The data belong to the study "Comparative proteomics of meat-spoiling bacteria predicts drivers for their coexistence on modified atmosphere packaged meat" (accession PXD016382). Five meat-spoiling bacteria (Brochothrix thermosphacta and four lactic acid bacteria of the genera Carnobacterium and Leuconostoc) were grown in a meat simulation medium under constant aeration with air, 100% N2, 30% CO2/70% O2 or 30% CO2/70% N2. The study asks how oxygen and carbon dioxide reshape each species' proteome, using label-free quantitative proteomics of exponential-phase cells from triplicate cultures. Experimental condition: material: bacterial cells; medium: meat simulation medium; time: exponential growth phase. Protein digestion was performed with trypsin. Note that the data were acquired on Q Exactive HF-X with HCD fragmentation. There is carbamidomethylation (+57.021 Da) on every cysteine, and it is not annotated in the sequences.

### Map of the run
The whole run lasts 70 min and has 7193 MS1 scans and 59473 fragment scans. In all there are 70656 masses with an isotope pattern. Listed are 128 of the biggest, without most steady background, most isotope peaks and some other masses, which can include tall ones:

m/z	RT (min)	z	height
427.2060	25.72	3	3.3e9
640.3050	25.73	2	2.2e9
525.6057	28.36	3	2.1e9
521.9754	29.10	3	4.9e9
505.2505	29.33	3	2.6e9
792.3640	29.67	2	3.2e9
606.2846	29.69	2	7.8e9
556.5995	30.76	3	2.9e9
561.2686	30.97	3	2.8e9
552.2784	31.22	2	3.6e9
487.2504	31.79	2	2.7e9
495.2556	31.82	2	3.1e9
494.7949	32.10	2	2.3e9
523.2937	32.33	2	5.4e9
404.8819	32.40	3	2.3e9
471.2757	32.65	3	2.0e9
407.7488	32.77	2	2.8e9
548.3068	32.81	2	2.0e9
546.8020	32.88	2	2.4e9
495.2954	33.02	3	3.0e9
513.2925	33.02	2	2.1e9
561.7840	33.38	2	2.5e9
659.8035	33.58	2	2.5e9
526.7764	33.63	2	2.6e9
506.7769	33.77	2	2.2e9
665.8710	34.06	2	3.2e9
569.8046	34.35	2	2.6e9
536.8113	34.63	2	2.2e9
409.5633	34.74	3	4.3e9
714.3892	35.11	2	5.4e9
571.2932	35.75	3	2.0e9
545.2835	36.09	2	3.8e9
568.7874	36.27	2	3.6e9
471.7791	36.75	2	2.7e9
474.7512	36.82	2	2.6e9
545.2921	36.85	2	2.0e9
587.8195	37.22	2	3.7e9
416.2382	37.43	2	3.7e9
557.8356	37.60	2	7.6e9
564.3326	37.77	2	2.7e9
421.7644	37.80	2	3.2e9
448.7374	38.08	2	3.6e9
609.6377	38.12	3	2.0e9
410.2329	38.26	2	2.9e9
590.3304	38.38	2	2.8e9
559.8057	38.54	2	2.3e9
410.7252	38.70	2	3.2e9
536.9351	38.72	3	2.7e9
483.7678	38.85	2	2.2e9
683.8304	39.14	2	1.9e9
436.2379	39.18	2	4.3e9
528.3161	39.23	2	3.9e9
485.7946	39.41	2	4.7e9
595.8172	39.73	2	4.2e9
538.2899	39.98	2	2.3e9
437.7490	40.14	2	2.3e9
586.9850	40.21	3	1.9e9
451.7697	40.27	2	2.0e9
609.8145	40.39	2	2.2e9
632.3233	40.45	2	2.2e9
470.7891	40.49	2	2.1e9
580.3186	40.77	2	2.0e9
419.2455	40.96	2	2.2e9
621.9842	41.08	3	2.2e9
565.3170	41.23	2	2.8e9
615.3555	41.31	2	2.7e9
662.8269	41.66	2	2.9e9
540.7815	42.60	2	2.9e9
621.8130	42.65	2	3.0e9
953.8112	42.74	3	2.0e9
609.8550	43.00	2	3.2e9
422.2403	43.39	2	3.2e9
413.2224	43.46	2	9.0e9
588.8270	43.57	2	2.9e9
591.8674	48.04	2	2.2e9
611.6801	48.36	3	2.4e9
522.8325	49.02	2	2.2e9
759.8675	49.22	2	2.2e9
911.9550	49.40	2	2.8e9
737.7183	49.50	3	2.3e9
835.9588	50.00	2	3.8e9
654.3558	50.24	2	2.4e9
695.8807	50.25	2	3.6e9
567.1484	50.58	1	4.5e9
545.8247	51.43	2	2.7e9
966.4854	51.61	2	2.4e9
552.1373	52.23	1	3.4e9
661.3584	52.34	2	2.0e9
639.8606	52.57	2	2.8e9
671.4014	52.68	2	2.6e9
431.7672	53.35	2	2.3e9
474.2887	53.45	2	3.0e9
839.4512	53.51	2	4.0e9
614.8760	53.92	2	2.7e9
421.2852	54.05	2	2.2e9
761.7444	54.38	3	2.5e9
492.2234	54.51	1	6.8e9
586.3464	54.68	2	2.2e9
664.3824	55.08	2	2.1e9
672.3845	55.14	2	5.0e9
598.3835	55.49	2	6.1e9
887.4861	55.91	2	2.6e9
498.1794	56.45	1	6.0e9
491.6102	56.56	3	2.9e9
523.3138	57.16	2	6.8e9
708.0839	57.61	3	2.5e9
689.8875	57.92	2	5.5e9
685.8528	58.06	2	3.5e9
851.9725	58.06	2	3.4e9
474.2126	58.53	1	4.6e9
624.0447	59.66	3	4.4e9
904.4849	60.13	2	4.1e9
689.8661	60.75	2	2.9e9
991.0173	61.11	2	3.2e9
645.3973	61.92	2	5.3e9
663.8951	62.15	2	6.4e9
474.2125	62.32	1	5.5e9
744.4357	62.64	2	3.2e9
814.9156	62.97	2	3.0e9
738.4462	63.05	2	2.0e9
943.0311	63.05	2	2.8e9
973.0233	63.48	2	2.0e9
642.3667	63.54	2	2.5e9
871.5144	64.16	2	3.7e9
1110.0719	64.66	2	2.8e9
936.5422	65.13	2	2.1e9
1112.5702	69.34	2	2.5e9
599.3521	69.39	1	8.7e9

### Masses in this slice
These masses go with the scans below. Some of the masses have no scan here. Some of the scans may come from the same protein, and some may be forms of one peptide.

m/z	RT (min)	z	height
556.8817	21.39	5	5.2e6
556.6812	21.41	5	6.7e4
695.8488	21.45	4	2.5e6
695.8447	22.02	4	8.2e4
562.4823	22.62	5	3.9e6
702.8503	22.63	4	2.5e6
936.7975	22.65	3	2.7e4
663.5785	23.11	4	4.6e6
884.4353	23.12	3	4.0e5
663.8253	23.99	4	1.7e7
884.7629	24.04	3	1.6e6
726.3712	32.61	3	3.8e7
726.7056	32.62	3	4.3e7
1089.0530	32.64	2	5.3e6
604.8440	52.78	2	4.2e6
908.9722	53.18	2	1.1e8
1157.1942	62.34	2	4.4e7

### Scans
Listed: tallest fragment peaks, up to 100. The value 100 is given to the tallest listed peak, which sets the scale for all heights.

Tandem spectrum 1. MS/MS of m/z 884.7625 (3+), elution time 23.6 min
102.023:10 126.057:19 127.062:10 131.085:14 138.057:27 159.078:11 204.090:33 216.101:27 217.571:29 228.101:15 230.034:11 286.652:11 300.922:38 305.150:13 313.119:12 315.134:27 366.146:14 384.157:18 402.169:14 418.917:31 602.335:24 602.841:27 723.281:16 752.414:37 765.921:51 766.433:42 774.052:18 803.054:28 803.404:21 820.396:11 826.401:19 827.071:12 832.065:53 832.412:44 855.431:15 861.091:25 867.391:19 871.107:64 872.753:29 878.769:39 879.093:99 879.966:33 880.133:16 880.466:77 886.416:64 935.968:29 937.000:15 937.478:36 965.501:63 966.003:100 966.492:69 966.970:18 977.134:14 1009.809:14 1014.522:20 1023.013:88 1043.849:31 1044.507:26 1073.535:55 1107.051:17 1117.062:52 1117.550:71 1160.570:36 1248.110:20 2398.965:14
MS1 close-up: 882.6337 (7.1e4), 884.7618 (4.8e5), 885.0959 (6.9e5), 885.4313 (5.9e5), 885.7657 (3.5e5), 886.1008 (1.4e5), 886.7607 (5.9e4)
Best match: ASSSSSTN[Deamidated]GNGGNGGGRPPKEPATNPPR
Conf.: 0.45
Alternative assignments: ASSSSSTNGNGGN[Deamidated]GGGRPPKEPATNPPR (prob. 0.25); ASSSSSTNGN[Deamidated]GGNGGGRPPKEPATNPPR (prob. 0.15)
The peaks do not settle the modification site.
Fragment assignments for the leading candidate:
| m/z | ion |
|---|---|
| 131.09 | a2 |
| 159.08 | b2 |
| 228.10 | b3-H2O |
| 315.13 | b4-H2O |
| 402.17 | b5-H2O |
| 602.34 | y11++ |
| 602.84 | y11++ M+1 |
| 723.28 | b8 |
| 752.41 | y7 |
| 765.92 | y15++ |
| 879.09 | parent-NH3+++ |
| 879.97 | y18++ |
| 886.42 | b20++ |
| 965.50 | y20++ |
| 966.00 | y20++ M+1 |
| 1023.01 | y21++ |
| 1073.54 | y22++ |
| 1117.06 | y23++ |
| 1160.57 | y24++ |

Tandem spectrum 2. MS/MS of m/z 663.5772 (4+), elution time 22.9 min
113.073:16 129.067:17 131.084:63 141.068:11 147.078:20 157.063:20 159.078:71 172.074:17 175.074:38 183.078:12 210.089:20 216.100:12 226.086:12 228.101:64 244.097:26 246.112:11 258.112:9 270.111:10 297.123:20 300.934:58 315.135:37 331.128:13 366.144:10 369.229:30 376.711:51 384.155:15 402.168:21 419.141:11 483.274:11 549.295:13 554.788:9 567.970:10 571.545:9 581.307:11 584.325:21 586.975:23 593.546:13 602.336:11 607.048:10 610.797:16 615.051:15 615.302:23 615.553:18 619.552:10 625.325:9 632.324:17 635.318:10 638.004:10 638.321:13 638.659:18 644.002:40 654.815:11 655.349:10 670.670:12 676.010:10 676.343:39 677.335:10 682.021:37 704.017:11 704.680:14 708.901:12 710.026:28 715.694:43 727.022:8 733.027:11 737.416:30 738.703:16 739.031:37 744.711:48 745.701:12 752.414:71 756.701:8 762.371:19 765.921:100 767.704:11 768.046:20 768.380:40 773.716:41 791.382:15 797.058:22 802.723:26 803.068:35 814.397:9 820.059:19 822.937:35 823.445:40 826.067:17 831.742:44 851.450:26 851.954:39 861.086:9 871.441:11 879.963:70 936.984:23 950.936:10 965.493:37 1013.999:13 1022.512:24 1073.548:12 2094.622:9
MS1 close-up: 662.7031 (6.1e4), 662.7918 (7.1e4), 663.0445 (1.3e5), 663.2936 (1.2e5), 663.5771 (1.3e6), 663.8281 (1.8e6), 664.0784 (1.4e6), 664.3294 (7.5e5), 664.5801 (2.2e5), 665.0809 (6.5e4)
Best match: ASSSSSTNGNGGNGGGRPPKEPATNPPR
Conf.: 0.99
Fragment assignments:
| m/z | ion |
|---|---|
| 131.08 | a2 |
| 141.07 | b2-H2O |
| 147.08 | internal-SS-CO |
| 157.06 | internal-SS-H2O |
| 159.08 | b2 |
| 172.07 | internal-NG |
| 175.07 | internal-SS |
| 216.10 | internal-TN |
| 228.10 | b3-H2O |
| 246.11 | b3 |
| 315.14 | b4-H2O |
| 369.23 | y3 |
| 376.71 | y7++ |
| 402.17 | b5-H2O |
| 483.27 | y4 |
| 567.97 | y17+++ |
| 584.33 | y5 |
| 586.98 | y18+++ |
| 602.34 | y11++ |
| 644.00 | y20+++ |
| 655.35 | y6 |
| 682.02 | y21+++ |
| 708.90 | y13++ |
| 715.69 | y22+++ |
| 737.42 | y14++ |
| 744.71 | y23+++ |
| 752.41 | y7 |
| 765.92 | y15++ |
| 773.72 | y24+++ |
| 802.72 | y25+++ |
| 822.94 | y16++ |
| 823.45 | y16++ M+1 |
| 831.74 | y26+++ |
| 851.45 | y17++ |
| 851.95 | y17++ M+1 |
| 871.44 | y18-NH3++ |
| 879.96 | y18++ |
| 936.98 | y19++ |
| 965.49 | y20++ |
| 1014.00 | y21-NH3++ |
| 1022.51 | y21++ |

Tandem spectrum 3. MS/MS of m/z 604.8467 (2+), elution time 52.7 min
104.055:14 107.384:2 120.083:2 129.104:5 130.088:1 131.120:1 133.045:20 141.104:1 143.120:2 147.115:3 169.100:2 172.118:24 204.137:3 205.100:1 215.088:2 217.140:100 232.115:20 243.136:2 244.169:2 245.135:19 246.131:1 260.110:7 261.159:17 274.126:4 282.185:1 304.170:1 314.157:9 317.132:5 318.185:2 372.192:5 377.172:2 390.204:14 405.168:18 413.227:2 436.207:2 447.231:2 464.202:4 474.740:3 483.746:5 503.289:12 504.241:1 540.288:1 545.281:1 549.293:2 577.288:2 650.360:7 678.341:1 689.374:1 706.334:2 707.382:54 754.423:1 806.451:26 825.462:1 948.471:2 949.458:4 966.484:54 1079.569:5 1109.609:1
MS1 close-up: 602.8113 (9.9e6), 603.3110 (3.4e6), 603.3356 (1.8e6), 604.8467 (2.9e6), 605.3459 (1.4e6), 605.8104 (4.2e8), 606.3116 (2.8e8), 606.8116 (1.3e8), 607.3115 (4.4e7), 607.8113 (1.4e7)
Best match: VGGGLAFSYLPK
Conf.: 0.75
Fragment assignments:
| m/z | ion |
|---|---|
| 120.08 | imm(F) |
| 129.10 | a2 |
| 130.09 | y1-NH3 |
| 147.12 | y1 |
| 244.17 | y2 |
| 503.29 | y4-NH3 |
| 689.37 | b8 |
| 754.42 | y6 |
| 825.46 | y7 |
| 1109.61 | y11 |

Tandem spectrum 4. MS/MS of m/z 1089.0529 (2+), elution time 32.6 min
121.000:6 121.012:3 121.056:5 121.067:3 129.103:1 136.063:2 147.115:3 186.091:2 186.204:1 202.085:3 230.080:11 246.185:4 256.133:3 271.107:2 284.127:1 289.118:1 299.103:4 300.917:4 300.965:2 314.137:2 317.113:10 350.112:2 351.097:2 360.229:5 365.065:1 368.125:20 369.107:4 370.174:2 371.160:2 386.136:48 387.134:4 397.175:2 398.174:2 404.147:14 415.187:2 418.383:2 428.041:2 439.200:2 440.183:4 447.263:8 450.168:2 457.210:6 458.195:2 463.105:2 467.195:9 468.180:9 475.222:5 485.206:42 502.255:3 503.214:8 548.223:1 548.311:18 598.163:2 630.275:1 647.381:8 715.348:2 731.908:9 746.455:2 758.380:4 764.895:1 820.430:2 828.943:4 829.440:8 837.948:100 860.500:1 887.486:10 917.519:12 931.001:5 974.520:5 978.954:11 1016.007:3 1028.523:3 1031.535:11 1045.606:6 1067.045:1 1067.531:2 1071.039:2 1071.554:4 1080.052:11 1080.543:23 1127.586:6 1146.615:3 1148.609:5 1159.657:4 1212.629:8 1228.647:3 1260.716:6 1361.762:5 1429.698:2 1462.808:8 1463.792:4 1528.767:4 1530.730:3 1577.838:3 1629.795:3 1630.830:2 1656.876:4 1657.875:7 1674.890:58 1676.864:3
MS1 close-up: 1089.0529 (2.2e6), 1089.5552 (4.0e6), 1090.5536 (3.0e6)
Best match: DNSSVPDTTTNKGNVVTSNVK
Conf.: 0.99
Fragment assignments:
| m/z | ion |
|---|---|
| 129.10 | y1-H2O |
| 147.12 | y1 |
| 202.09 | a2 |
| 230.08 | b2 |
| 246.19 | y2 |
| 289.12 | a3 |
| 299.10 | b3-H2O |
| 314.14 | internal-PDT |
| 317.11 | b3 |
| 360.23 | y3 |
| 386.14 | b4-H2O |
| 404.15 | b4 |
| 415.19 | internal-PDTT |
| 447.26 | y4 |
| 475.22 | a5 |
| 485.21 | b5-H2O |
| 503.21 | b5 |
| 548.31 | y5 |
| 647.38 | y6 |
| 731.91 | y14++ |
| 746.46 | y7 |
| 828.94 | y16-H2O++ |
| 829.44 | y16-NH3++ |
| 837.95 | y16++ |
| 860.50 | y8 |
| 887.49 | y17++ |
| 917.52 | y9 |
| 931.00 | y18++ |
| 974.52 | y19++ |
| 1016.01 | b20++ |
| 1031.54 | y20++ |
| 1045.61 | y10 |
| 1080.05 | parent-H2O++ |
| 1080.54 | parent-NH3++ |
| 1159.66 | y11 |
| 1260.72 | y12 |
| 1361.76 | y13 |
| 1462.81 | y14 |
| 1530.73 | b15 |
| 1577.84 | y15 |
| 1629.80 | b16 |
| 1656.88 | y16-H2O |
| 1657.88 | y16-NH3 |
| 1674.89 | y16 |

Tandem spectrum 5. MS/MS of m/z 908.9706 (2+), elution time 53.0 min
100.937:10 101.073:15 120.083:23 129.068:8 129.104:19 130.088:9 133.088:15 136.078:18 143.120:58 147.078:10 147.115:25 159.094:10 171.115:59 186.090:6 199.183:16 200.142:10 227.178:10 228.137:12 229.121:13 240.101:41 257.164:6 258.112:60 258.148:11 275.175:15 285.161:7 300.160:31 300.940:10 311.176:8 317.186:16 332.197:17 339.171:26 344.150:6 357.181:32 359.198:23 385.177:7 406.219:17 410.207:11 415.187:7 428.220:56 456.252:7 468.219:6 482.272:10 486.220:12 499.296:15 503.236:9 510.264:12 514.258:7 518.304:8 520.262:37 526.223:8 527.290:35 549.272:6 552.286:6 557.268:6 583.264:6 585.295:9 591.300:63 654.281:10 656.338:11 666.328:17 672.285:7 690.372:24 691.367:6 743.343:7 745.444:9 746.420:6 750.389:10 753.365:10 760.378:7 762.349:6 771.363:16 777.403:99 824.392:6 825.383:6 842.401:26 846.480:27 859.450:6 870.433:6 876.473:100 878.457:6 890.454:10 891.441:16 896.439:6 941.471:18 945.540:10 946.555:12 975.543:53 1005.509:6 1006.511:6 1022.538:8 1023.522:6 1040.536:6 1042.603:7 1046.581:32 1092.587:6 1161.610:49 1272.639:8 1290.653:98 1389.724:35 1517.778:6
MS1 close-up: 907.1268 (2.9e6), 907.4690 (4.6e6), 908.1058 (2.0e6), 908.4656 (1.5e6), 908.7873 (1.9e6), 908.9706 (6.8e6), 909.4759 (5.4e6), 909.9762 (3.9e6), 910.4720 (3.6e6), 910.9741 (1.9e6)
Best match: AVEQVEDAVVSVANMQK
Conf.: 0.99
Fragment assignments:
| m/z | ion |
|---|---|
| 101.07 | imm(Q) |
| 129.10 | y1-H2O |
| 130.09 | y1-NH3 |
| 143.12 | a2 |
| 147.12 | y1 |
| 171.12 | b2 |
| 186.09 | internal-AN |
| 200.14 | internal-QV-CO |
| 228.14 | internal-QV |
| 229.12 | internal-VE |
| 240.10 | internal-EQ-H2O |
| 257.16 | y2-H2O |
| 258.11 | internal-EQ |
| 258.15 | y2-NH3 |
| 275.18 | y2 |
| 285.16 | internal-VAN |
| 300.16 | b3 |
| 339.17 | internal-VEQ-H2O |
| 344.15 | internal-VED |
| 357.18 | internal-VEQ |
| 406.22 | y3 |
| 410.21 | b4-H2O |
| 415.19 | internal-VEDA |
| 428.22 | b4 |
| 456.25 | internal-VEQV |
| 499.30 | a5 |
| 503.24 | y4-NH3 |
| 510.26 | b5-NH3 |
| 520.26 | y4 |
| 527.29 | b5 |
| 591.30 | y5 |
| 656.34 | b6 |
| 690.37 | y6 |
| 750.39 | y14-H2O++ |
| 760.38 | y7-NH3 |
| 771.36 | b7 |
| 777.40 | y7 |
| 824.39 | b8-H2O |
| 842.40 | b8 |
| 859.45 | y8-NH3 |
| 876.47 | y8 |
| 941.47 | b9 |
| 975.54 | y9 |
| 1022.54 | b10-H2O |
| 1023.52 | b10-NH3 |
| 1040.54 | b10 |
| 1046.58 | y10 |
| 1161.61 | y11 |
| 1272.64 | y12-H2O |
| 1290.65 | y12 |
| 1389.72 | y13 |
| 1517.78 | y14 |

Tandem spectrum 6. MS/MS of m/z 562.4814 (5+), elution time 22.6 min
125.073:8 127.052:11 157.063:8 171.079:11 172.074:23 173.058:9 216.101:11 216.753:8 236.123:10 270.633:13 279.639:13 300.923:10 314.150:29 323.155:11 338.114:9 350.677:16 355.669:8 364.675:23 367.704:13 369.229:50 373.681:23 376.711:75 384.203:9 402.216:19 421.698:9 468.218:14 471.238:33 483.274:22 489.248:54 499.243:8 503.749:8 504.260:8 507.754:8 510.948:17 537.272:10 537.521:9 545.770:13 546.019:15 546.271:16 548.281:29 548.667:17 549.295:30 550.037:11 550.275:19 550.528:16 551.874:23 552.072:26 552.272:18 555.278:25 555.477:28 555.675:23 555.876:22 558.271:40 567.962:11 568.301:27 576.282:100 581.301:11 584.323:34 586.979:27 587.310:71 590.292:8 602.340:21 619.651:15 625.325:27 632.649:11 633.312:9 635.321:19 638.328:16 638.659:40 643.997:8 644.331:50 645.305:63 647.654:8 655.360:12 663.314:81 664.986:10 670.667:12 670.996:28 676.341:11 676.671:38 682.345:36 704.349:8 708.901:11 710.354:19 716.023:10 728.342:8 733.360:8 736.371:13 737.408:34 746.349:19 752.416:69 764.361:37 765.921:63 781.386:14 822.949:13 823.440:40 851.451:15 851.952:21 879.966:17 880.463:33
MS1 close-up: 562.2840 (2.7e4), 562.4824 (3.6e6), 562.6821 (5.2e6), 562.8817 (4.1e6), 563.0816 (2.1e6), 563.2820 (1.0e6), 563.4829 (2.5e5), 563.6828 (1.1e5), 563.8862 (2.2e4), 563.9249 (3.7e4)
Compared with scan 2, the neutral mass is about 157.09 Da heavier. Shared peaks include scan 2's y11++, y13++, y14++, y15++, y16++, y17++, y18++ and y18+++.
Best match: RASSSSSTNGN[Deamidated]GGNGGGRPPKEPATNPPR
Conf.: 0.65
Alternative assignments: RASSSSSTNGNGGN[Deamidated]GGGRPPKEPATNPPR (prob. 0.25)
The peaks do not settle the modification site.
Fragment assignments for the leading candidate:
| m/z | ion |
|---|---|
| 172.07 | internal-NG |
| 173.06 | internal-GN[Deamidated] |
| 216.10 | internal-TN |
| 236.12 | b5-H2O++ |
| 279.64 | b6-H2O++ |
| 323.16 | b7-H2O++ |
| 367.70 | y7-H2O++ |
| 369.23 | y3 |
| 373.68 | b8-H2O++ |
| 376.71 | y7++ |
| 384.20 | b4-H2O |
| 402.22 | b4 |
| 468.22 | b10++ |
| 471.24 | b5-H2O |
| 483.27 | y4 |
| 489.25 | b5 |
| 510.95 | y15+++ |
| 558.27 | b6-H2O |
| 576.28 | b6 |
| 584.32 | y5 |
| 586.98 | y18+++ |
| 602.34 | y11++ |
| 625.33 | y19+++ |
| 635.32 | a7 |
| 638.33 | y6-NH3 |
| 644.33 | y20+++ |
| 645.31 | b7-H2O |
| 655.36 | y6 |
| 663.31 | b7 |
| 682.35 | y21+++ |
| 708.90 | y13++ |
| 716.02 | y22+++ |
| 736.37 | a8 |
| 737.41 | y14++ |
| 746.35 | b8-H2O |
| 752.42 | y7 |
| 764.36 | b8 |
| 765.92 | y15++ |
| 822.95 | y16++ |
| 851.45 | y17++ |
| 851.95 | y17++ M+1 |
| 879.97 | y18++ |
| 880.46 | y18++ M+1 |

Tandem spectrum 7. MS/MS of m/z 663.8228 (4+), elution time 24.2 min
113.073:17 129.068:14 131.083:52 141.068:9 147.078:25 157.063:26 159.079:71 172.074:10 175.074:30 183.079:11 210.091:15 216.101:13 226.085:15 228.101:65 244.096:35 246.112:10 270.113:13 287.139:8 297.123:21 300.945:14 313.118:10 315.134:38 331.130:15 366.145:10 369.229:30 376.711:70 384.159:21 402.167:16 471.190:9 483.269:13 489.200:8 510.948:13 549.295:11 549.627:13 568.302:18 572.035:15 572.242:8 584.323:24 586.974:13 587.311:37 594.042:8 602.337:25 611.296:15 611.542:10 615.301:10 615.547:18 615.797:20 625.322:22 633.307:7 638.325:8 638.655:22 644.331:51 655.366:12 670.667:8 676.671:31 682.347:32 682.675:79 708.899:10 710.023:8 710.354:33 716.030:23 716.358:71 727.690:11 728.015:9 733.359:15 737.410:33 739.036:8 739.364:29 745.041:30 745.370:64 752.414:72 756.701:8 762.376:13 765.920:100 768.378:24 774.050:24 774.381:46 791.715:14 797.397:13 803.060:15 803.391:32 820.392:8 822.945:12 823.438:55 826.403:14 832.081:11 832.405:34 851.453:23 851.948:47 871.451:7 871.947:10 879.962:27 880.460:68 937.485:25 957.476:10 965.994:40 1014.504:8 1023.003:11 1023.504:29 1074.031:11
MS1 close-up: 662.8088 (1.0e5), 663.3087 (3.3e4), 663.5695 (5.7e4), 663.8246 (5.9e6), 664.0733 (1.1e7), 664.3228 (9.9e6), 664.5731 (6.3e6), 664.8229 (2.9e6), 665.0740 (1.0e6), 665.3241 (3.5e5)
Compared with scan 2, this peptide measures about 0.98 Da heavier. Shared peaks include that scan's y4, y5, y7, y7++, y11++, y13++, y14++ and y15++. Moved by the same mass, divided by the ion's charge: scan 2's y16++ to 823.44, y17++ to 851.95, y17+++ to 568.30, y18++ to 880.46, y18+++ to 587.31.
Best match: ASSSSSTNGNGGN[Deamidated]GGGRPPKEPATNPPR
Conf.: 0.80
Alternative assignments: ASSSSSTNGN[Deamidated]GGNGGGRPPKEPATNPPR (prob. 0.15)
The peaks do not settle the modification site.
Fragment assignments for the leading candidate:
| m/z | ion |
|---|---|
| 131.08 | a2 |
| 141.07 | b2-H2O |
| 147.08 | internal-SS-CO |
| 157.06 | internal-SS-H2O |
| 159.08 | b2 |
| 172.07 | internal-NG |
| 175.07 | internal-SS |
| 216.10 | internal-TN |
| 228.10 | b3-H2O |
| 246.11 | b3 |
| 287.14 | internal-ATN |
| 315.13 | b4-H2O |
| 369.23 | y3 |
| 376.71 | y7++ |
| 402.17 | b5-H2O |
| 483.27 | y4 |
| 489.20 | b6-H2O |
| 510.95 | y15+++ |
| 549.30 | y16+++ |
| 549.63 | y16+++ M+1 |
| 568.30 | y17+++ |
| 584.32 | y5 |
| 587.31 | y18+++ |
| 602.34 | y11++ |
| 625.32 | y19+++ |
| 644.33 | y20+++ |
| 655.37 | y6 |
| 682.35 | y21+++ |
| 708.90 | y13++ |
| 716.03 | y22+++ |
| 737.41 | y14++ |
| 745.04 | y23+++ |
| 745.37 | y23+++ M+1 |
| 752.41 | y7 |
| 765.92 | y15++ |
| 774.05 | y24+++ |
| 774.38 | y24+++ M+1 |
| 803.06 | y25+++ |
| 803.39 | y25+++ M+1 |
| 823.44 | y16++ |
| 832.08 | y26+++ |
| 851.95 | y17++ |
| 871.45 | y18-H2O++ |
| 871.95 | y18-NH3++ |
| 880.46 | y18++ |
| 937.49 | y19++ |
| 957.48 | y20-NH3++ |
| 965.99 | y20++ |
| 1014.50 | y21-NH3++ |
| 1023.00 | y21++ |

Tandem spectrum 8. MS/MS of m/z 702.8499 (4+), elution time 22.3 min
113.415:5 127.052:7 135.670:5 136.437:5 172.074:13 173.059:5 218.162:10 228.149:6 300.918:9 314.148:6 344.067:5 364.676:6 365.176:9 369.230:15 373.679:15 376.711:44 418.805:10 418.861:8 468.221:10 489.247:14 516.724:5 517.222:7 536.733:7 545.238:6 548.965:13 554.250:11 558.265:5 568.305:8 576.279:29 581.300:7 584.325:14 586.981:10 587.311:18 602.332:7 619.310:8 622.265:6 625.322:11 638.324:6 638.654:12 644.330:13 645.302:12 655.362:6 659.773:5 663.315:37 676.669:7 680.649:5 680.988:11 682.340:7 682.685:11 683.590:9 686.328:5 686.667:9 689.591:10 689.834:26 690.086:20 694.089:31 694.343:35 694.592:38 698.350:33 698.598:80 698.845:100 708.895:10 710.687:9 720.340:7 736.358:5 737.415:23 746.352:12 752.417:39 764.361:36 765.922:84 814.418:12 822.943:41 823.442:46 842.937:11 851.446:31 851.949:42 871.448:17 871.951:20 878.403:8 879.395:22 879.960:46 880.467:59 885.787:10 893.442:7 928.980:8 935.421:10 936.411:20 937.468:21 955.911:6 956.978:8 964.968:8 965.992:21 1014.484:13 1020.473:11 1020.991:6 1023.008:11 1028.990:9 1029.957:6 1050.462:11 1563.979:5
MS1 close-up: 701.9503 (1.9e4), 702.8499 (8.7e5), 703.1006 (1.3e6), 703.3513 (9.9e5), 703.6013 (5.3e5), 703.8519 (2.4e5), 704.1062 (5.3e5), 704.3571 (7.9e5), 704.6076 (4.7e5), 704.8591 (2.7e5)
Compared with scan 2, this peptide measures about 157.09 Da heavier. The peaks in common include that scan's y11++, y13++, y14++, y15++, y16++, y17++, y18++ and y18+++.
Best match: RASSSSSTNGN[Deamidated]GGNGGGRPPKEPATNPPR
Conf.: 0.95
Fragment assignments:
| m/z | ion |
|---|---|
| 172.07 | internal-NG |
| 173.06 | internal-GN[Deamidated] |
| 228.15 | b2 |
| 369.23 | y3 |
| 373.68 | b8-H2O++ |
| 376.71 | y7++ |
| 468.22 | b10++ |
| 489.25 | b5 |
| 516.72 | b11-H2O++ |
| 517.22 | b11-NH3++ |
| 545.24 | b12-H2O++ |
| 548.97 | y16+++ |
| 554.25 | b12++ |
| 558.27 | b6-H2O |
| 576.28 | b6 |
| 584.33 | y5 |
| 586.98 | y18+++ |
| 587.31 | y18+++ M+1 |
| 602.33 | y11++ |
| 625.32 | y19+++ |
| 638.32 | y6-NH3 |
| 644.33 | y20+++ |
| 645.30 | b7-H2O |
| 655.36 | y6 |
| 659.77 | b15-NH3++ |
| 663.32 | b7 |
| 682.34 | y21+++ |
| 686.33 | b22+++ |
| 686.67 | b22+++ M+1 |
| 698.35 | parent-H2O++++ |
| 698.60 | parent-NH3++++ |
| 698.85 | parent-NH3++++ M+1 |
| 708.90 | y13++ |
| 737.42 | y14++ |
| 746.35 | b8-H2O |
| 752.42 | y7 |
| 764.36 | b8 |
| 765.92 | y15++ |
| 814.42 | y16-NH3++ |
| 822.94 | y16++ |
| 823.44 | y16++ M+1 |
| 842.94 | y17-NH3++ |
| 851.45 | y17++ |
| 851.95 | y17++ M+1 |
| 871.45 | y18-NH3++ |
| 871.95 | y18-NH3++ M+1 |
| 878.40 | b9 |
| 879.96 | y18++ |
| 880.47 | y18++ M+1 |
| 928.98 | y19-NH3++ |
| 935.42 | b10 |
| 937.47 | y19++ |
| 956.98 | y20-H2O++ |
| 965.99 | y20++ |
| 1014.48 | y21-NH3++ |
| 1020.47 | b22-NH3++ |
| 1023.01 | y21++ |
| 1028.99 | b22++ |
| 1050.46 | b11 |

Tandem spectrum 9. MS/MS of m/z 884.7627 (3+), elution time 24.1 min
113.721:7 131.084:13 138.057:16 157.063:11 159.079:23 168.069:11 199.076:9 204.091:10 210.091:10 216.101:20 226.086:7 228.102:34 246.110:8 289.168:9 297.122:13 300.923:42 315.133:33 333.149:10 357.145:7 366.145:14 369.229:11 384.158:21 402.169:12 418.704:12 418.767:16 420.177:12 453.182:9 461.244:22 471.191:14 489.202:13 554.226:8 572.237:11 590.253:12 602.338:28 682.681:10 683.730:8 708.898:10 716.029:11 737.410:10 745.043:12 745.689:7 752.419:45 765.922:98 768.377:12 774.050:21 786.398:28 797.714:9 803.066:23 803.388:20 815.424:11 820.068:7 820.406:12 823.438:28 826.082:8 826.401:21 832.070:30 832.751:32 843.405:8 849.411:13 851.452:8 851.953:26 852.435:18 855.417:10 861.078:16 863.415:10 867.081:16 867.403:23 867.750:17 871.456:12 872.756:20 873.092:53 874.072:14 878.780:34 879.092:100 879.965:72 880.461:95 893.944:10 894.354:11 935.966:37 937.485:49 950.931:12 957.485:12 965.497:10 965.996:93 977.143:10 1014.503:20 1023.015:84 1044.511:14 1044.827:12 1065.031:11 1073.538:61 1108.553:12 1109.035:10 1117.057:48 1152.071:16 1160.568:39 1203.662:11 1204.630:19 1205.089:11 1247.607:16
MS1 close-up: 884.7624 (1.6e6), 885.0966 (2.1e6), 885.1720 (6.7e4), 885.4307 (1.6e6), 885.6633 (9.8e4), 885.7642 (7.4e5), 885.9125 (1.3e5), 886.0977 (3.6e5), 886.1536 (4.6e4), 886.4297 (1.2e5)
Against scan 2, the neutral mass is about 0.99 Da heavier. Shared peaks include that scan's b2, b3, y3, y7, y11++, y13++, y14++ and y15++. Shifted by that mass, divided by the ion's charge: scan 2's y16++ to 823.44, y17++ to 851.95, y18++ to 880.46, y19++ to 937.49, y20++ to 966.00.
Best match: ASSSSSTNGNGGN[Deamidated]GGGRPPKEPATNPPR
Conf.: 0.55
Alternative assignments: ASSSSSTNGN[Deamidated]GGNGGGRPPKEPATNPPR (prob. 0.45)
The peaks do not settle the modification site.
Fragment assignments for the leading candidate:
| m/z | ion |
|---|---|
| 131.08 | a2 |
| 159.08 | b2 |
| 216.10 | internal-TN |
| 228.10 | b3-H2O |
| 246.11 | b3 |
| 315.13 | b4-H2O |
| 333.15 | b4 |
| 369.23 | y3 |
| 402.17 | b5-H2O |
| 420.18 | b5 |
| 489.20 | b6-H2O |
| 590.25 | b7-H2O |
| 602.34 | y11++ |
| 708.90 | y13++ |
| 737.41 | y14++ |
| 752.42 | y7 |
| 765.92 | y15++ |
| 803.07 | y25+++ |
| 823.44 | y16++ |
| 832.07 | y26+++ |
| 851.95 | y17++ |
| 861.08 | y27+++ |
| 871.46 | y18-H2O++ |
| 879.09 | parent-NH3+++ |
| 880.46 | y18++ |
| 937.49 | y19++ |
| 950.93 | b21++ |
| 957.49 | y20-NH3++ |
| 966.00 | y20++ |
| 1014.50 | y21-NH3++ |
| 1023.02 | y21++ |
| 1065.03 | y22-NH3++ |
| 1073.54 | y22++ |
| 1108.55 | y23-NH3++ |
| 1117.06 | y23++ |
| 1152.07 | y24-NH3++ |
| 1160.57 | y24++ |
| 1203.66 | y11 |
| 1247.61 | y26++ |

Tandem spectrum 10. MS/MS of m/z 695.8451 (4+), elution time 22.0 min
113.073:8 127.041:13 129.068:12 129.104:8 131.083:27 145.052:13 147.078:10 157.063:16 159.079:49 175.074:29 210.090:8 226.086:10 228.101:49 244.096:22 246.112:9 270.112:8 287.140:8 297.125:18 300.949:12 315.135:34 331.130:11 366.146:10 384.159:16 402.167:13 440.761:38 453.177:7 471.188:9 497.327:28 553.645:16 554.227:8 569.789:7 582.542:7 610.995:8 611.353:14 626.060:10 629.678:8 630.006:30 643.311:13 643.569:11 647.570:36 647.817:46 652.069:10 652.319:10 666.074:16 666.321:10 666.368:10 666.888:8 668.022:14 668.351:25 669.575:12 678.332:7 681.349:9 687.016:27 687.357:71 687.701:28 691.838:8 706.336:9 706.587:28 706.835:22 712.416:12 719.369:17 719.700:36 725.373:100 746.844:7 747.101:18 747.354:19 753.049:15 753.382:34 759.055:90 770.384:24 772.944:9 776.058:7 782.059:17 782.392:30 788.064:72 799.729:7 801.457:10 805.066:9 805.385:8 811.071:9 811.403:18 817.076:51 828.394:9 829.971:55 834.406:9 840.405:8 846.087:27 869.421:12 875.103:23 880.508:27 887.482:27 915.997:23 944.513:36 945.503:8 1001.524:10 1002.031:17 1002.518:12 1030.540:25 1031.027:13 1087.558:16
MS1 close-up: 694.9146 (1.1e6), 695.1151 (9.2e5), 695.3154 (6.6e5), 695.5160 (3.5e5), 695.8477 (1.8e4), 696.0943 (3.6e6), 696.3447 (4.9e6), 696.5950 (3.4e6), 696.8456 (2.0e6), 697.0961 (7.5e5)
Against scan 2, this peptide measures about 129.07 Da heavier. Recurring here: that scan's b2 and b3. Moved by the same mass, divided by the ion's charge: scan 2's y16++ to 887.48 (y17++ here), y17++ to 916.00 (y18++ here), y17+++ to 611.00 (y18+++ here), y18++ to 944.51 (y19++ here), y18+++ to 630.01 (y19+++ here).
Best match: ASSSSSTNGNGGN[Deamidated]GGGRPPKEPATNPPRK
Conf.: 0.98
Fragment assignments:
| m/z | ion |
|---|---|
| 129.10 | y1-H2O |
| 131.08 | a2 |
| 159.08 | b2 |
| 228.10 | b3-H2O |
| 246.11 | b3 |
| 287.14 | internal-ATN |
| 315.14 | b4-H2O |
| 402.17 | b5-H2O |
| 440.76 | y8++ |
| 497.33 | y4 |
| 553.65 | y16+++ |
| 611.00 | y18+++ |
| 630.01 | y19+++ |
| 666.37 | y12++ |
| 668.02 | y20+++ |
| 668.35 | y20+++ M+1 |
| 687.02 | y21+++ |
| 712.42 | y6 |
| 772.94 | y14++ |
| 801.46 | y15++ |
| 829.97 | y16++ |
| 880.51 | y8 |
| 887.48 | y17++ |
| 916.00 | y18++ |
| 944.51 | y19++ |
| 1001.52 | y20++ |
| 1002.03 | y20++ M+1 |

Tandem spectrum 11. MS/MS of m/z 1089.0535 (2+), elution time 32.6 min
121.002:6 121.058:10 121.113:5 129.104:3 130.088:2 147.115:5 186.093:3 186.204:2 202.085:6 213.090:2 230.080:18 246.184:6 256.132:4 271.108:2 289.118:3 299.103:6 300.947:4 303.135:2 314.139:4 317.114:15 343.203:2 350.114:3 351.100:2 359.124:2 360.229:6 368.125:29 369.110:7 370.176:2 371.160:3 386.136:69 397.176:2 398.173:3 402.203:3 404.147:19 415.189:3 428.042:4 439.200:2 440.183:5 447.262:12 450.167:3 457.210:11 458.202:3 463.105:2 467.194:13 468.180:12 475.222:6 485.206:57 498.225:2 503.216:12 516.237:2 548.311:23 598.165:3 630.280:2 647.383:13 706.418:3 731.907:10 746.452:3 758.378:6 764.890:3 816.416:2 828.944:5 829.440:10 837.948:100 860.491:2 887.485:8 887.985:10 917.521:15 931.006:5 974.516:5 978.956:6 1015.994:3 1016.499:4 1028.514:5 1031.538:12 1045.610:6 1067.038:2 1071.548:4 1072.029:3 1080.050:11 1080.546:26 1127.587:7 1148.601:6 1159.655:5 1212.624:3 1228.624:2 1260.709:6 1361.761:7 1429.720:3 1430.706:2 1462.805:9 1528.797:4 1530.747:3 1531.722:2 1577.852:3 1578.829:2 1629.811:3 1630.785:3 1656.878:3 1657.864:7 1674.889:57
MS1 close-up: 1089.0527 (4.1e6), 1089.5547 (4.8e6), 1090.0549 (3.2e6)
The same precursor as scan 4 and at about the same time. Shared peaks include that scan's y14, y14++, y16, y16++, y17++, y18++, y19++ and y20++.
Best match: DNSSVPDTTTNKGNVVTSNVK
Conf.: 0.99
Fragment assignments:
| m/z | ion |
|---|---|
| 129.10 | y1-H2O |
| 130.09 | y1-NH3 |
| 147.12 | y1 |
| 202.09 | a2 |
| 213.09 | internal-PD |
| 230.08 | b2 |
| 246.18 | y2 |
| 289.12 | a3 |
| 299.10 | b3-H2O |
| 303.14 | internal-TSN |
| 314.14 | internal-PDT |
| 317.11 | b3 |
| 343.20 | y3-NH3 |
| 360.23 | y3 |
| 386.14 | b4-H2O |
| 402.20 | internal-VTSN |
| 404.15 | b4 |
| 415.19 | internal-PDTT |
| 447.26 | y4 |
| 475.22 | a5 |
| 485.21 | b5-H2O |
| 503.22 | b5 |
| 516.24 | internal-PDTTT |
| 548.31 | y5 |
| 630.28 | internal-PDTTTN |
| 647.38 | y6 |
| 731.91 | y14++ |
| 746.45 | y7 |
| 828.94 | y16-H2O++ |
| 829.44 | y16-NH3++ |
| 837.95 | y16++ |
| 860.49 | y8 |
| 887.49 | y17++ |
| 887.99 | y17++ M+1 |
| 917.52 | y9 |
| 931.01 | y18++ |
| 974.52 | y19++ |
| 1015.99 | b20++ |
| 1016.50 | b20++ M+1 |
| 1031.54 | y20++ |
| 1045.61 | y10 |
| 1080.05 | parent-H2O++ |
| 1080.55 | parent-NH3++ |
| 1159.66 | y11 |
| 1260.71 | y12 |
| 1361.76 | y13 |
| 1462.81 | y14 |
| 1656.88 | y16-H2O |
| 1657.86 | y16-NH3 |
| 1674.89 | y16 |

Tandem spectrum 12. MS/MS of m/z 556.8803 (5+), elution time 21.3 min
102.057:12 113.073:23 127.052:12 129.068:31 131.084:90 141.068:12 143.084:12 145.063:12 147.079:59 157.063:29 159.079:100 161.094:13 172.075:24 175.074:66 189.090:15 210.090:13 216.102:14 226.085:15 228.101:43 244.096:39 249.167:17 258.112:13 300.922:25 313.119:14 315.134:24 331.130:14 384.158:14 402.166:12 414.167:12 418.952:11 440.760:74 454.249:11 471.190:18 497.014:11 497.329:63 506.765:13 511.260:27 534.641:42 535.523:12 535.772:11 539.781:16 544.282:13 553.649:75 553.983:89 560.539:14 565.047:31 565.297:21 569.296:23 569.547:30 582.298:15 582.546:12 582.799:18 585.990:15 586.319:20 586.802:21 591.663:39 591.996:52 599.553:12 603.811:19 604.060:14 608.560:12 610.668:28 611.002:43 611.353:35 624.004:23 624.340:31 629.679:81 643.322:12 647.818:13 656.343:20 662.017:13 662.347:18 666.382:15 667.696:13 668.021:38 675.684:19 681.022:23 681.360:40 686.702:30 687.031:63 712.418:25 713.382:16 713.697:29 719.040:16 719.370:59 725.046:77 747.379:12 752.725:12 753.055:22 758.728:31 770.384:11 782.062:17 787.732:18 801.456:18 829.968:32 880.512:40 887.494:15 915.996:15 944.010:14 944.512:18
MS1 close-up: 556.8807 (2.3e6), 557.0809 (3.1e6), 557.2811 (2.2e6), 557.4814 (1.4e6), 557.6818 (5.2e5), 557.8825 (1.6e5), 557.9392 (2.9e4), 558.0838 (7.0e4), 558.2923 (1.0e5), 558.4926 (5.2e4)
Same neutral mass as scan 10, in a different charge state. Recurring here: scan 10's y16++, y16+++, y17++, y18++, y18+++, y19++, y20+++ and y21+++.
Best match: ASSSSSTNGNGGN[Deamidated]GGGRPPKEPATNPPRK
Conf.: 0.85
Alternative assignments: ASSSSSTN[Deamidated]GNGGNGGGRPPKEPATNPPRK (prob. 0.05); ASSSSSTNGN[Deamidated]GGNGGGRPPKEPATNPPRK (prob. 0.05)
The peaks do not settle the modification site.
Fragment assignments for the leading candidate:
| m/z | ion |
|---|---|
| 102.06 | imm(E) |
| 131.08 | a2 |
| 141.07 | b2-H2O |
| 159.08 | b2 |
| 172.08 | internal-GGG |
| 228.10 | b3-H2O |
| 249.17 | y4++ |
| 315.13 | b4-H2O |
| 402.17 | b5-H2O |
| 440.76 | y8++ |
| 497.33 | y4 |
| 534.64 | y15+++ |
| 553.65 | y16+++ |
| 553.98 | y16+++ M+1 |
| 592.00 | y17+++ |
| 611.00 | y18+++ |
| 624.34 | internal-PKEPAT |
| 666.38 | y12++ |
| 668.02 | y20+++ |
| 687.03 | y21+++ |
| 712.42 | y6 |
| 725.05 | y22+++ |
| 758.73 | y23+++ |
| 787.73 | y24+++ |
| 801.46 | y15++ |
| 829.97 | y16++ |
| 880.51 | y8 |
| 887.49 | y17++ |
| 916.00 | y18++ |
| 944.51 | y19++ |

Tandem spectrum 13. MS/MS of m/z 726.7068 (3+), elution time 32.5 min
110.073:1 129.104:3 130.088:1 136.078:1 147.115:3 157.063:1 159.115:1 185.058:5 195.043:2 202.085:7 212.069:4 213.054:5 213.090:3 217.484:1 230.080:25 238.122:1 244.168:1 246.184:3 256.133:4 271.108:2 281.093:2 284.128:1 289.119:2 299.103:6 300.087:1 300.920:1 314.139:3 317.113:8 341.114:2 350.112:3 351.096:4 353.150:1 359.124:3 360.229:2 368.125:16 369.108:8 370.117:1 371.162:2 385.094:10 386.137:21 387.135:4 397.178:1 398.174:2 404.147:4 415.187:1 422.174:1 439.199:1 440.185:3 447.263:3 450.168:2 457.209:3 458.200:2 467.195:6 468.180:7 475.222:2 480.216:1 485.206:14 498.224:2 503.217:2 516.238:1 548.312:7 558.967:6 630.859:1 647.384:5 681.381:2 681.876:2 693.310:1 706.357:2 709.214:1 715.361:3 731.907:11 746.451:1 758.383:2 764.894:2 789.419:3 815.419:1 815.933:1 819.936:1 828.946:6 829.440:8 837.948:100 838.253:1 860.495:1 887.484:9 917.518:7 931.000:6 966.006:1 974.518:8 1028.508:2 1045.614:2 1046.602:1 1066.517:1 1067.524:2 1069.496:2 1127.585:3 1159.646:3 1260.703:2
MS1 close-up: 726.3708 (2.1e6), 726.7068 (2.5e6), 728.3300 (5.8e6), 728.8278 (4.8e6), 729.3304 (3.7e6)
Best match: DNSSVPDTTTNKGNVVTSNVK as its M+1 isotope
Conf.: 0.99
Fragment assignments:
| m/z | ion |
|---|---|
| 129.10 | y1-H2O |
| 130.09 | y1-NH3 |
| 147.12 | y1 |
| 202.09 | a2 |
| 212.07 | b2-H2O |
| 213.05 | b2-NH3 |
| 213.09 | internal-PD |
| 230.08 | b2 |
| 246.18 | y2 |
| 289.12 | a3 |
| 299.10 | b3-H2O |
| 300.09 | b3-NH3 |
| 314.14 | internal-PDT |
| 317.11 | b3 |
| 360.23 | y3 |
| 386.14 | b4-H2O |
| 404.15 | b4 |
| 415.19 | internal-PDTT |
| 447.26 | y4 |
| 475.22 | a5 |
| 485.21 | b5-H2O |
| 503.22 | b5 |
| 516.24 | internal-PDTTT |
| 548.31 | y5 |
| 630.86 | y12++ |
| 647.38 | y6 |
| 681.38 | y13++ |
| 681.88 | y13++ M+1 |
| 731.91 | y14++ |
| 746.45 | y7 |
| 789.42 | y15++ |
| 828.95 | y16-H2O++ |
| 829.44 | y16-NH3++ |
| 837.95 | y16++ |
| 860.50 | y8 |
| 887.48 | y17++ |
| 917.52 | y9 |
| 931.00 | y18++ |
| 966.01 | y19-NH3++ |
| 974.52 | y19++ |
| 1045.61 | y10 |
| 1260.70 | y12 |

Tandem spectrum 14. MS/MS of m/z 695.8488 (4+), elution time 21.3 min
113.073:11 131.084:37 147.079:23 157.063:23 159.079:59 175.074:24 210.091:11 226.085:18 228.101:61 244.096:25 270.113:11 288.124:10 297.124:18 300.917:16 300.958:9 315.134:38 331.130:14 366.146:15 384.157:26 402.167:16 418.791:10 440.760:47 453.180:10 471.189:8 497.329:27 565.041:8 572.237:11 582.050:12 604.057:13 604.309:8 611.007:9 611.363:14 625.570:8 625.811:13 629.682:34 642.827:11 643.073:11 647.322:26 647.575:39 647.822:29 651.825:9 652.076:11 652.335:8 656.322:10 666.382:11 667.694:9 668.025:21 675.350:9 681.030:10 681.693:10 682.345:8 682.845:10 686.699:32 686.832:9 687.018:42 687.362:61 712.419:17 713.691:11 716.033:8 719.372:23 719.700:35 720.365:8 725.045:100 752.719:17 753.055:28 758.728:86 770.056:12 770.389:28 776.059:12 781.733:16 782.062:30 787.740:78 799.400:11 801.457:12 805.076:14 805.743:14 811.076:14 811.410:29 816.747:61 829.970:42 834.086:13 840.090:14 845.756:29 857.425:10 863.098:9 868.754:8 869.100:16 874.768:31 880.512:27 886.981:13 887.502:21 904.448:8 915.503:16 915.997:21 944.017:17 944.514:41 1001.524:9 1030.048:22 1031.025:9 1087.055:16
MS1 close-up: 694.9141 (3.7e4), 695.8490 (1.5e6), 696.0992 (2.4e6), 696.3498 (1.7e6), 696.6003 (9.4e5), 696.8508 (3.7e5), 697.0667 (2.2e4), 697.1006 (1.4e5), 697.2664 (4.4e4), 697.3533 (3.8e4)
The same neutral mass as scan 12, in a different charge state and at about the same time. A modification may sit on another residue here, which would move the fragments between the two sites. Recurring here: scan 12's y12++, y15++, y16++, y20+++, y21+++, y22+++, y23+++ and y24+++.
Best match: ASSSSSTNGN[Deamidated]GGNGGGRPPKEPATNPPRK
Conf.: 0.70
Alternative assignments: ASSSSSTNGNGGN[Deamidated]GGGRPPKEPATNPPRK (prob. 0.20)
The peaks do not settle the modification site.
Fragment assignments for the leading candidate:
| m/z | ion |
|---|---|
| 131.08 | a2 |
| 147.08 | internal-SS-CO |
| 157.06 | internal-SS-H2O |
| 159.08 | b2 |
| 175.07 | internal-SS |
| 228.10 | b3-H2O |
| 315.13 | b4-H2O |
| 402.17 | b5-H2O |
| 440.76 | y8++ |
| 497.33 | y4 |
| 611.36 | y5 |
| 629.68 | y19+++ |
| 666.38 | y12++ |
| 668.03 | y20+++ |
| 687.02 | y21+++ |
| 712.42 | y6 |
| 725.05 | y22+++ |
| 758.73 | y23+++ |
| 787.74 | y24+++ |
| 801.46 | y15++ |
| 816.75 | y25+++ |
| 829.97 | y16++ |
| 845.76 | y26+++ |
| 874.77 | y27+++ |
| 880.51 | y8 |
| 886.98 | y17++ |
| 915.50 | y18++ |
| 916.00 | y18++ M+1 |
| 944.02 | y19++ |
| 1001.52 | y20++ |
| 1030.05 | y21++ |
| 1087.06 | y22++ |

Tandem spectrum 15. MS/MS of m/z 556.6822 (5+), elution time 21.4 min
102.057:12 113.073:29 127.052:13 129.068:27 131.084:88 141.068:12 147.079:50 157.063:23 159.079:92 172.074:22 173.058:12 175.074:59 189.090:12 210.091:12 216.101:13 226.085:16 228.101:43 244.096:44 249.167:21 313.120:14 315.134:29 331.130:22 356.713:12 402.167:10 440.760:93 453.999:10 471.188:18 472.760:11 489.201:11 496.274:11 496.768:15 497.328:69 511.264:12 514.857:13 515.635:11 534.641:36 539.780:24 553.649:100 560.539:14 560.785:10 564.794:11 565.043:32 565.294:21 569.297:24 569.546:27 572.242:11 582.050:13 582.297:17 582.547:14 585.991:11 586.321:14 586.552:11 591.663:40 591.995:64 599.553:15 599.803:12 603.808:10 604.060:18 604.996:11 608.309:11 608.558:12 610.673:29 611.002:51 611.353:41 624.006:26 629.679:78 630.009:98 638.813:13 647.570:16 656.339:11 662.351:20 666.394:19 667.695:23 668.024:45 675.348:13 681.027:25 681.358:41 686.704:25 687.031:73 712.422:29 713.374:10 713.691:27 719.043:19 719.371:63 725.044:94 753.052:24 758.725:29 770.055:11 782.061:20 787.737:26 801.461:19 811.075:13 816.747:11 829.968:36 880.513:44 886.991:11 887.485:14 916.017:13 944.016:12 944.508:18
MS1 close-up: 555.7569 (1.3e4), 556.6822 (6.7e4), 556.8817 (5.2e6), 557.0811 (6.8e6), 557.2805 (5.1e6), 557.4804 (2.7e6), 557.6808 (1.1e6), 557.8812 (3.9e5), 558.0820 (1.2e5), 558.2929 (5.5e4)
Relative to scan 10, the neutral mass is about 0.98 Da lighter. The peaks in common include scan 10's b2, y4, y6, y8, y8++, y15++, y16++ and y16+++. Shifted by that mass, divided by the ion's charge: scan 10's y17++ to 886.99, y18+++ to 610.67, y19++ to 944.02, y19+++ to 629.68, y20+++ to 667.70.
Best match: ASSSSSTNGNGGNGGGRPPKEPATNPPRK
Conf.: 0.90
Fragment assignments:
| m/z | ion |
|---|---|
| 102.06 | imm(E) |
| 131.08 | a2 |
| 141.07 | b2-H2O |
| 159.08 | b2 |
| 172.07 | internal-GGG |
| 228.10 | b3-H2O |
| 249.17 | y4++ |
| 315.13 | b4-H2O |
| 356.71 | y6++ |
| 402.17 | b5-H2O |
| 440.76 | y8++ |
| 489.20 | b6-H2O |
| 496.27 | y9-H2O++ |
| 496.77 | y9-NH3++ |
| 497.33 | y4 |
| 515.64 | y14+++ |
| 534.64 | y15+++ |
| 553.65 | y16+++ |
| 591.66 | y17+++ |
| 592.00 | y17+++ M+1 |
| 610.67 | y18+++ |
| 611.00 | y18+++ M+1 |
| 629.68 | y19+++ |
| 630.01 | y19+++ M+1 |
| 667.70 | y20+++ |
| 668.02 | y20+++ M+1 |
| 686.70 | y21+++ |
| 712.42 | y6 |
| 801.46 | y15++ |
| 829.97 | y16++ |
| 880.51 | y8 |
| 886.99 | y17++ |
| 887.49 | y17++ M+1 |
| 944.02 | y19++ |

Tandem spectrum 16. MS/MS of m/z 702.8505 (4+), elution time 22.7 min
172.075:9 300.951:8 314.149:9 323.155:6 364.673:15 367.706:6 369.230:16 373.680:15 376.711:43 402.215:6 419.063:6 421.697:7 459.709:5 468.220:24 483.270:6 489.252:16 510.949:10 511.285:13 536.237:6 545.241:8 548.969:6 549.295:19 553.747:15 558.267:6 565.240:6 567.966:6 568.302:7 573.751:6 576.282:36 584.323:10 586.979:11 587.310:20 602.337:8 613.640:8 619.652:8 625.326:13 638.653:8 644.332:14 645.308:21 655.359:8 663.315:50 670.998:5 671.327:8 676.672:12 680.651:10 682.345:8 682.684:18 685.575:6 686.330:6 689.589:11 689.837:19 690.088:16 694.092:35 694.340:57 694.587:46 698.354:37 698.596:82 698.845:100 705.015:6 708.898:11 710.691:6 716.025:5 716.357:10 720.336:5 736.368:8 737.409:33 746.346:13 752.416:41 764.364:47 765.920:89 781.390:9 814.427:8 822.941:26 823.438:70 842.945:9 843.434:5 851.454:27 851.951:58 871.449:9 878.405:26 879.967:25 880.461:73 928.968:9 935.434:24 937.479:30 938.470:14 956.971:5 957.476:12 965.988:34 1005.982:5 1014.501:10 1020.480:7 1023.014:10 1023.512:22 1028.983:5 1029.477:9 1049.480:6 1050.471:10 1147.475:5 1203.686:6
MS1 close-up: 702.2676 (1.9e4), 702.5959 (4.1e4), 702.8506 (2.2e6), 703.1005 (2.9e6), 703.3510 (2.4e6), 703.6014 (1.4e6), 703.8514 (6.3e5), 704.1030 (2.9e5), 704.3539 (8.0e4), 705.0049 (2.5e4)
Same precursor as scan 8 and at about the same time. A modification may sit on another residue here, which would move the fragments between the two sites. The peaks in common include that scan's y14++, y15++, y19++, y19+++, y20++, y20+++, y21++ and y21+++.
Best match: RASSSSSTNGNGGN[Deamidated]GGGRPPKEPATNPPR
Conf.: 0.55
Alternative assignments: RASSSSSTNGN[Deamidated]GGNGGGRPPKEPATNPPR (prob. 0.40)
The peaks do not settle the modification site.
Fragment assignments for the leading candidate:
| m/z | ion |
|---|---|
| 172.08 | internal-NG |
| 323.16 | b7-H2O++ |
| 367.71 | y7-H2O++ |
| 369.23 | y3 |
| 373.68 | b8-H2O++ |
| 376.71 | y7++ |
| 402.22 | b4 |
| 459.71 | b10-NH3++ |
| 468.22 | b10++ |
| 483.27 | y4 |
| 489.25 | b5 |
| 510.95 | y15+++ |
| 511.29 | y15+++ M+1 |
| 545.24 | b12-NH3++ |
| 549.30 | y16+++ |
| 553.75 | b12++ |
| 558.27 | b6-H2O |
| 568.30 | y17+++ |
| 573.75 | b13-NH3++ |
| 576.28 | b6 |
| 584.32 | y5 |
| 587.31 | y18+++ |
| 602.34 | y11++ |
| 625.33 | y19+++ |
| 644.33 | y20+++ |
| 645.31 | b7-H2O |
| 655.36 | y6 |
| 663.32 | b7 |
| 682.35 | y21+++ |
| 682.68 | y21+++ M+1 |
| 686.33 | b22+++ |
| 698.35 | parent-H2O++++ |
| 698.60 | parent-NH3++++ |
| 698.85 | parent-NH3++++ M+1 |
| 708.90 | y13++ |
| 716.03 | y22+++ |
| 716.36 | y22+++ M+1 |
| 736.37 | a8 |
| 737.41 | y14++ |
| 746.35 | b8-H2O |
| 752.42 | y7 |
| 764.36 | b8 |
| 765.92 | y15++ |
| 814.43 | y16-H2O++ |
| 823.44 | y16++ |
| 842.95 | y17-H2O++ |
| 843.43 | y17-NH3++ |
| 851.95 | y17++ |
| 871.45 | y18-H2O++ |
| 878.41 | b9 |
| 880.46 | y18++ |
| 928.97 | y19-NH3++ |
| 935.43 | b10 |
| 937.48 | y19++ |
| 956.97 | y20-H2O++ |
| 957.48 | y20-NH3++ |
| 965.99 | y20++ |
| 1014.50 | y21-NH3++ |
| 1020.48 | b22-NH3++ |
| 1023.01 | y21++ |
| 1023.51 | y21++ M+1 |
| 1028.98 | b22++ |
| 1029.48 | b22++ M+1 |
| 1049.48 | b11 |
| 1203.69 | y11 |

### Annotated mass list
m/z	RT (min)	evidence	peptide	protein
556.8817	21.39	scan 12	ASSSSSTNGNGGN[Deamidated]GGGRPPKEPATNPPRK (site uncertain)	Serine protease (A0A2R8A4C0)
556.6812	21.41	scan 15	ASSSSSTNGNGGNGGGRPPKEPATNPPRK	Serine protease (A0A2R8A4C0)
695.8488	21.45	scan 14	ASSSSSTNGN[Deamidated]GGNGGGRPPKEPATNPPRK (site uncertain)	Serine protease (A0A2R8A4C0)
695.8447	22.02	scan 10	ASSSSSTNGNGGN[Deamidated]GGGRPPKEPATNPPRK	Serine protease (A0A2R8A4C0)
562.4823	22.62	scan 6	RASSSSSTNGN[Deamidated]GGNGGGRPPKEPATNPPR (site uncertain)	Serine protease (A0A2R8A4C0)
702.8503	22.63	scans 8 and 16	RASSSSSTNGN[Deamidated]GGNGGGRPPKEPATNPPR	Serine protease (A0A2R8A4C0)
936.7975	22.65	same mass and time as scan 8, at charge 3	RASSSSSTNGN[Deamidated]GGNGGGRPPKEPATNPPR	Serine protease (A0A2R8A4C0)
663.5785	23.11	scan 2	ASSSSSTNGNGGNGGGRPPKEPATNPPR	Serine protease (A0A2R8A4C0)
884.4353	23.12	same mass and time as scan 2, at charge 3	ASSSSSTNGNGGNGGGRPPKEPATNPPR	Serine protease (A0A2R8A4C0)
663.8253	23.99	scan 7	ASSSSSTNGNGGN[Deamidated]GGGRPPKEPATNPPR (site uncertain)	Serine protease (A0A2R8A4C0)
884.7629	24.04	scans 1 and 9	ASSSSSTNGNGGN[Deamidated]GGGRPPKEPATNPPR (site uncertain)	Serine protease (A0A2R8A4C0)
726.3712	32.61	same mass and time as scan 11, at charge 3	DNSSVPDTTTNKGNVVTSNVK	Serine protease (A0A2R8A4C0)
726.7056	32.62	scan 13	DNSSVPDTTTNKGNVVTSNVK as its M+1 isotope	Serine protease (A0A2R8A4C0)
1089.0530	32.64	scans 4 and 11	DNSSVPDTTTNKGNVVTSNVK	Serine protease (A0A2R8A4C0)
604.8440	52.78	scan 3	VGGGLAFSYLPK (uncertain)	Serine protease (A0A2R8A4C0), if the peptide is right
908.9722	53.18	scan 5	AVEQVEDAVVSVANMQK	Serine protease (A0A2R8A4C0)
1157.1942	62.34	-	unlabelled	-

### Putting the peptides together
- Scans 1, 2, 4, 5, 6, 7, 8, 9, 10, 11, 12, 13, 14, 15 and 16: 5 peptides of Serine protease (CKN69_02795, A0A2R8A4C0). These scans cover residues 52-81, 115-135 and 145-161 of its 477 residues. Scan 3 may belong here too.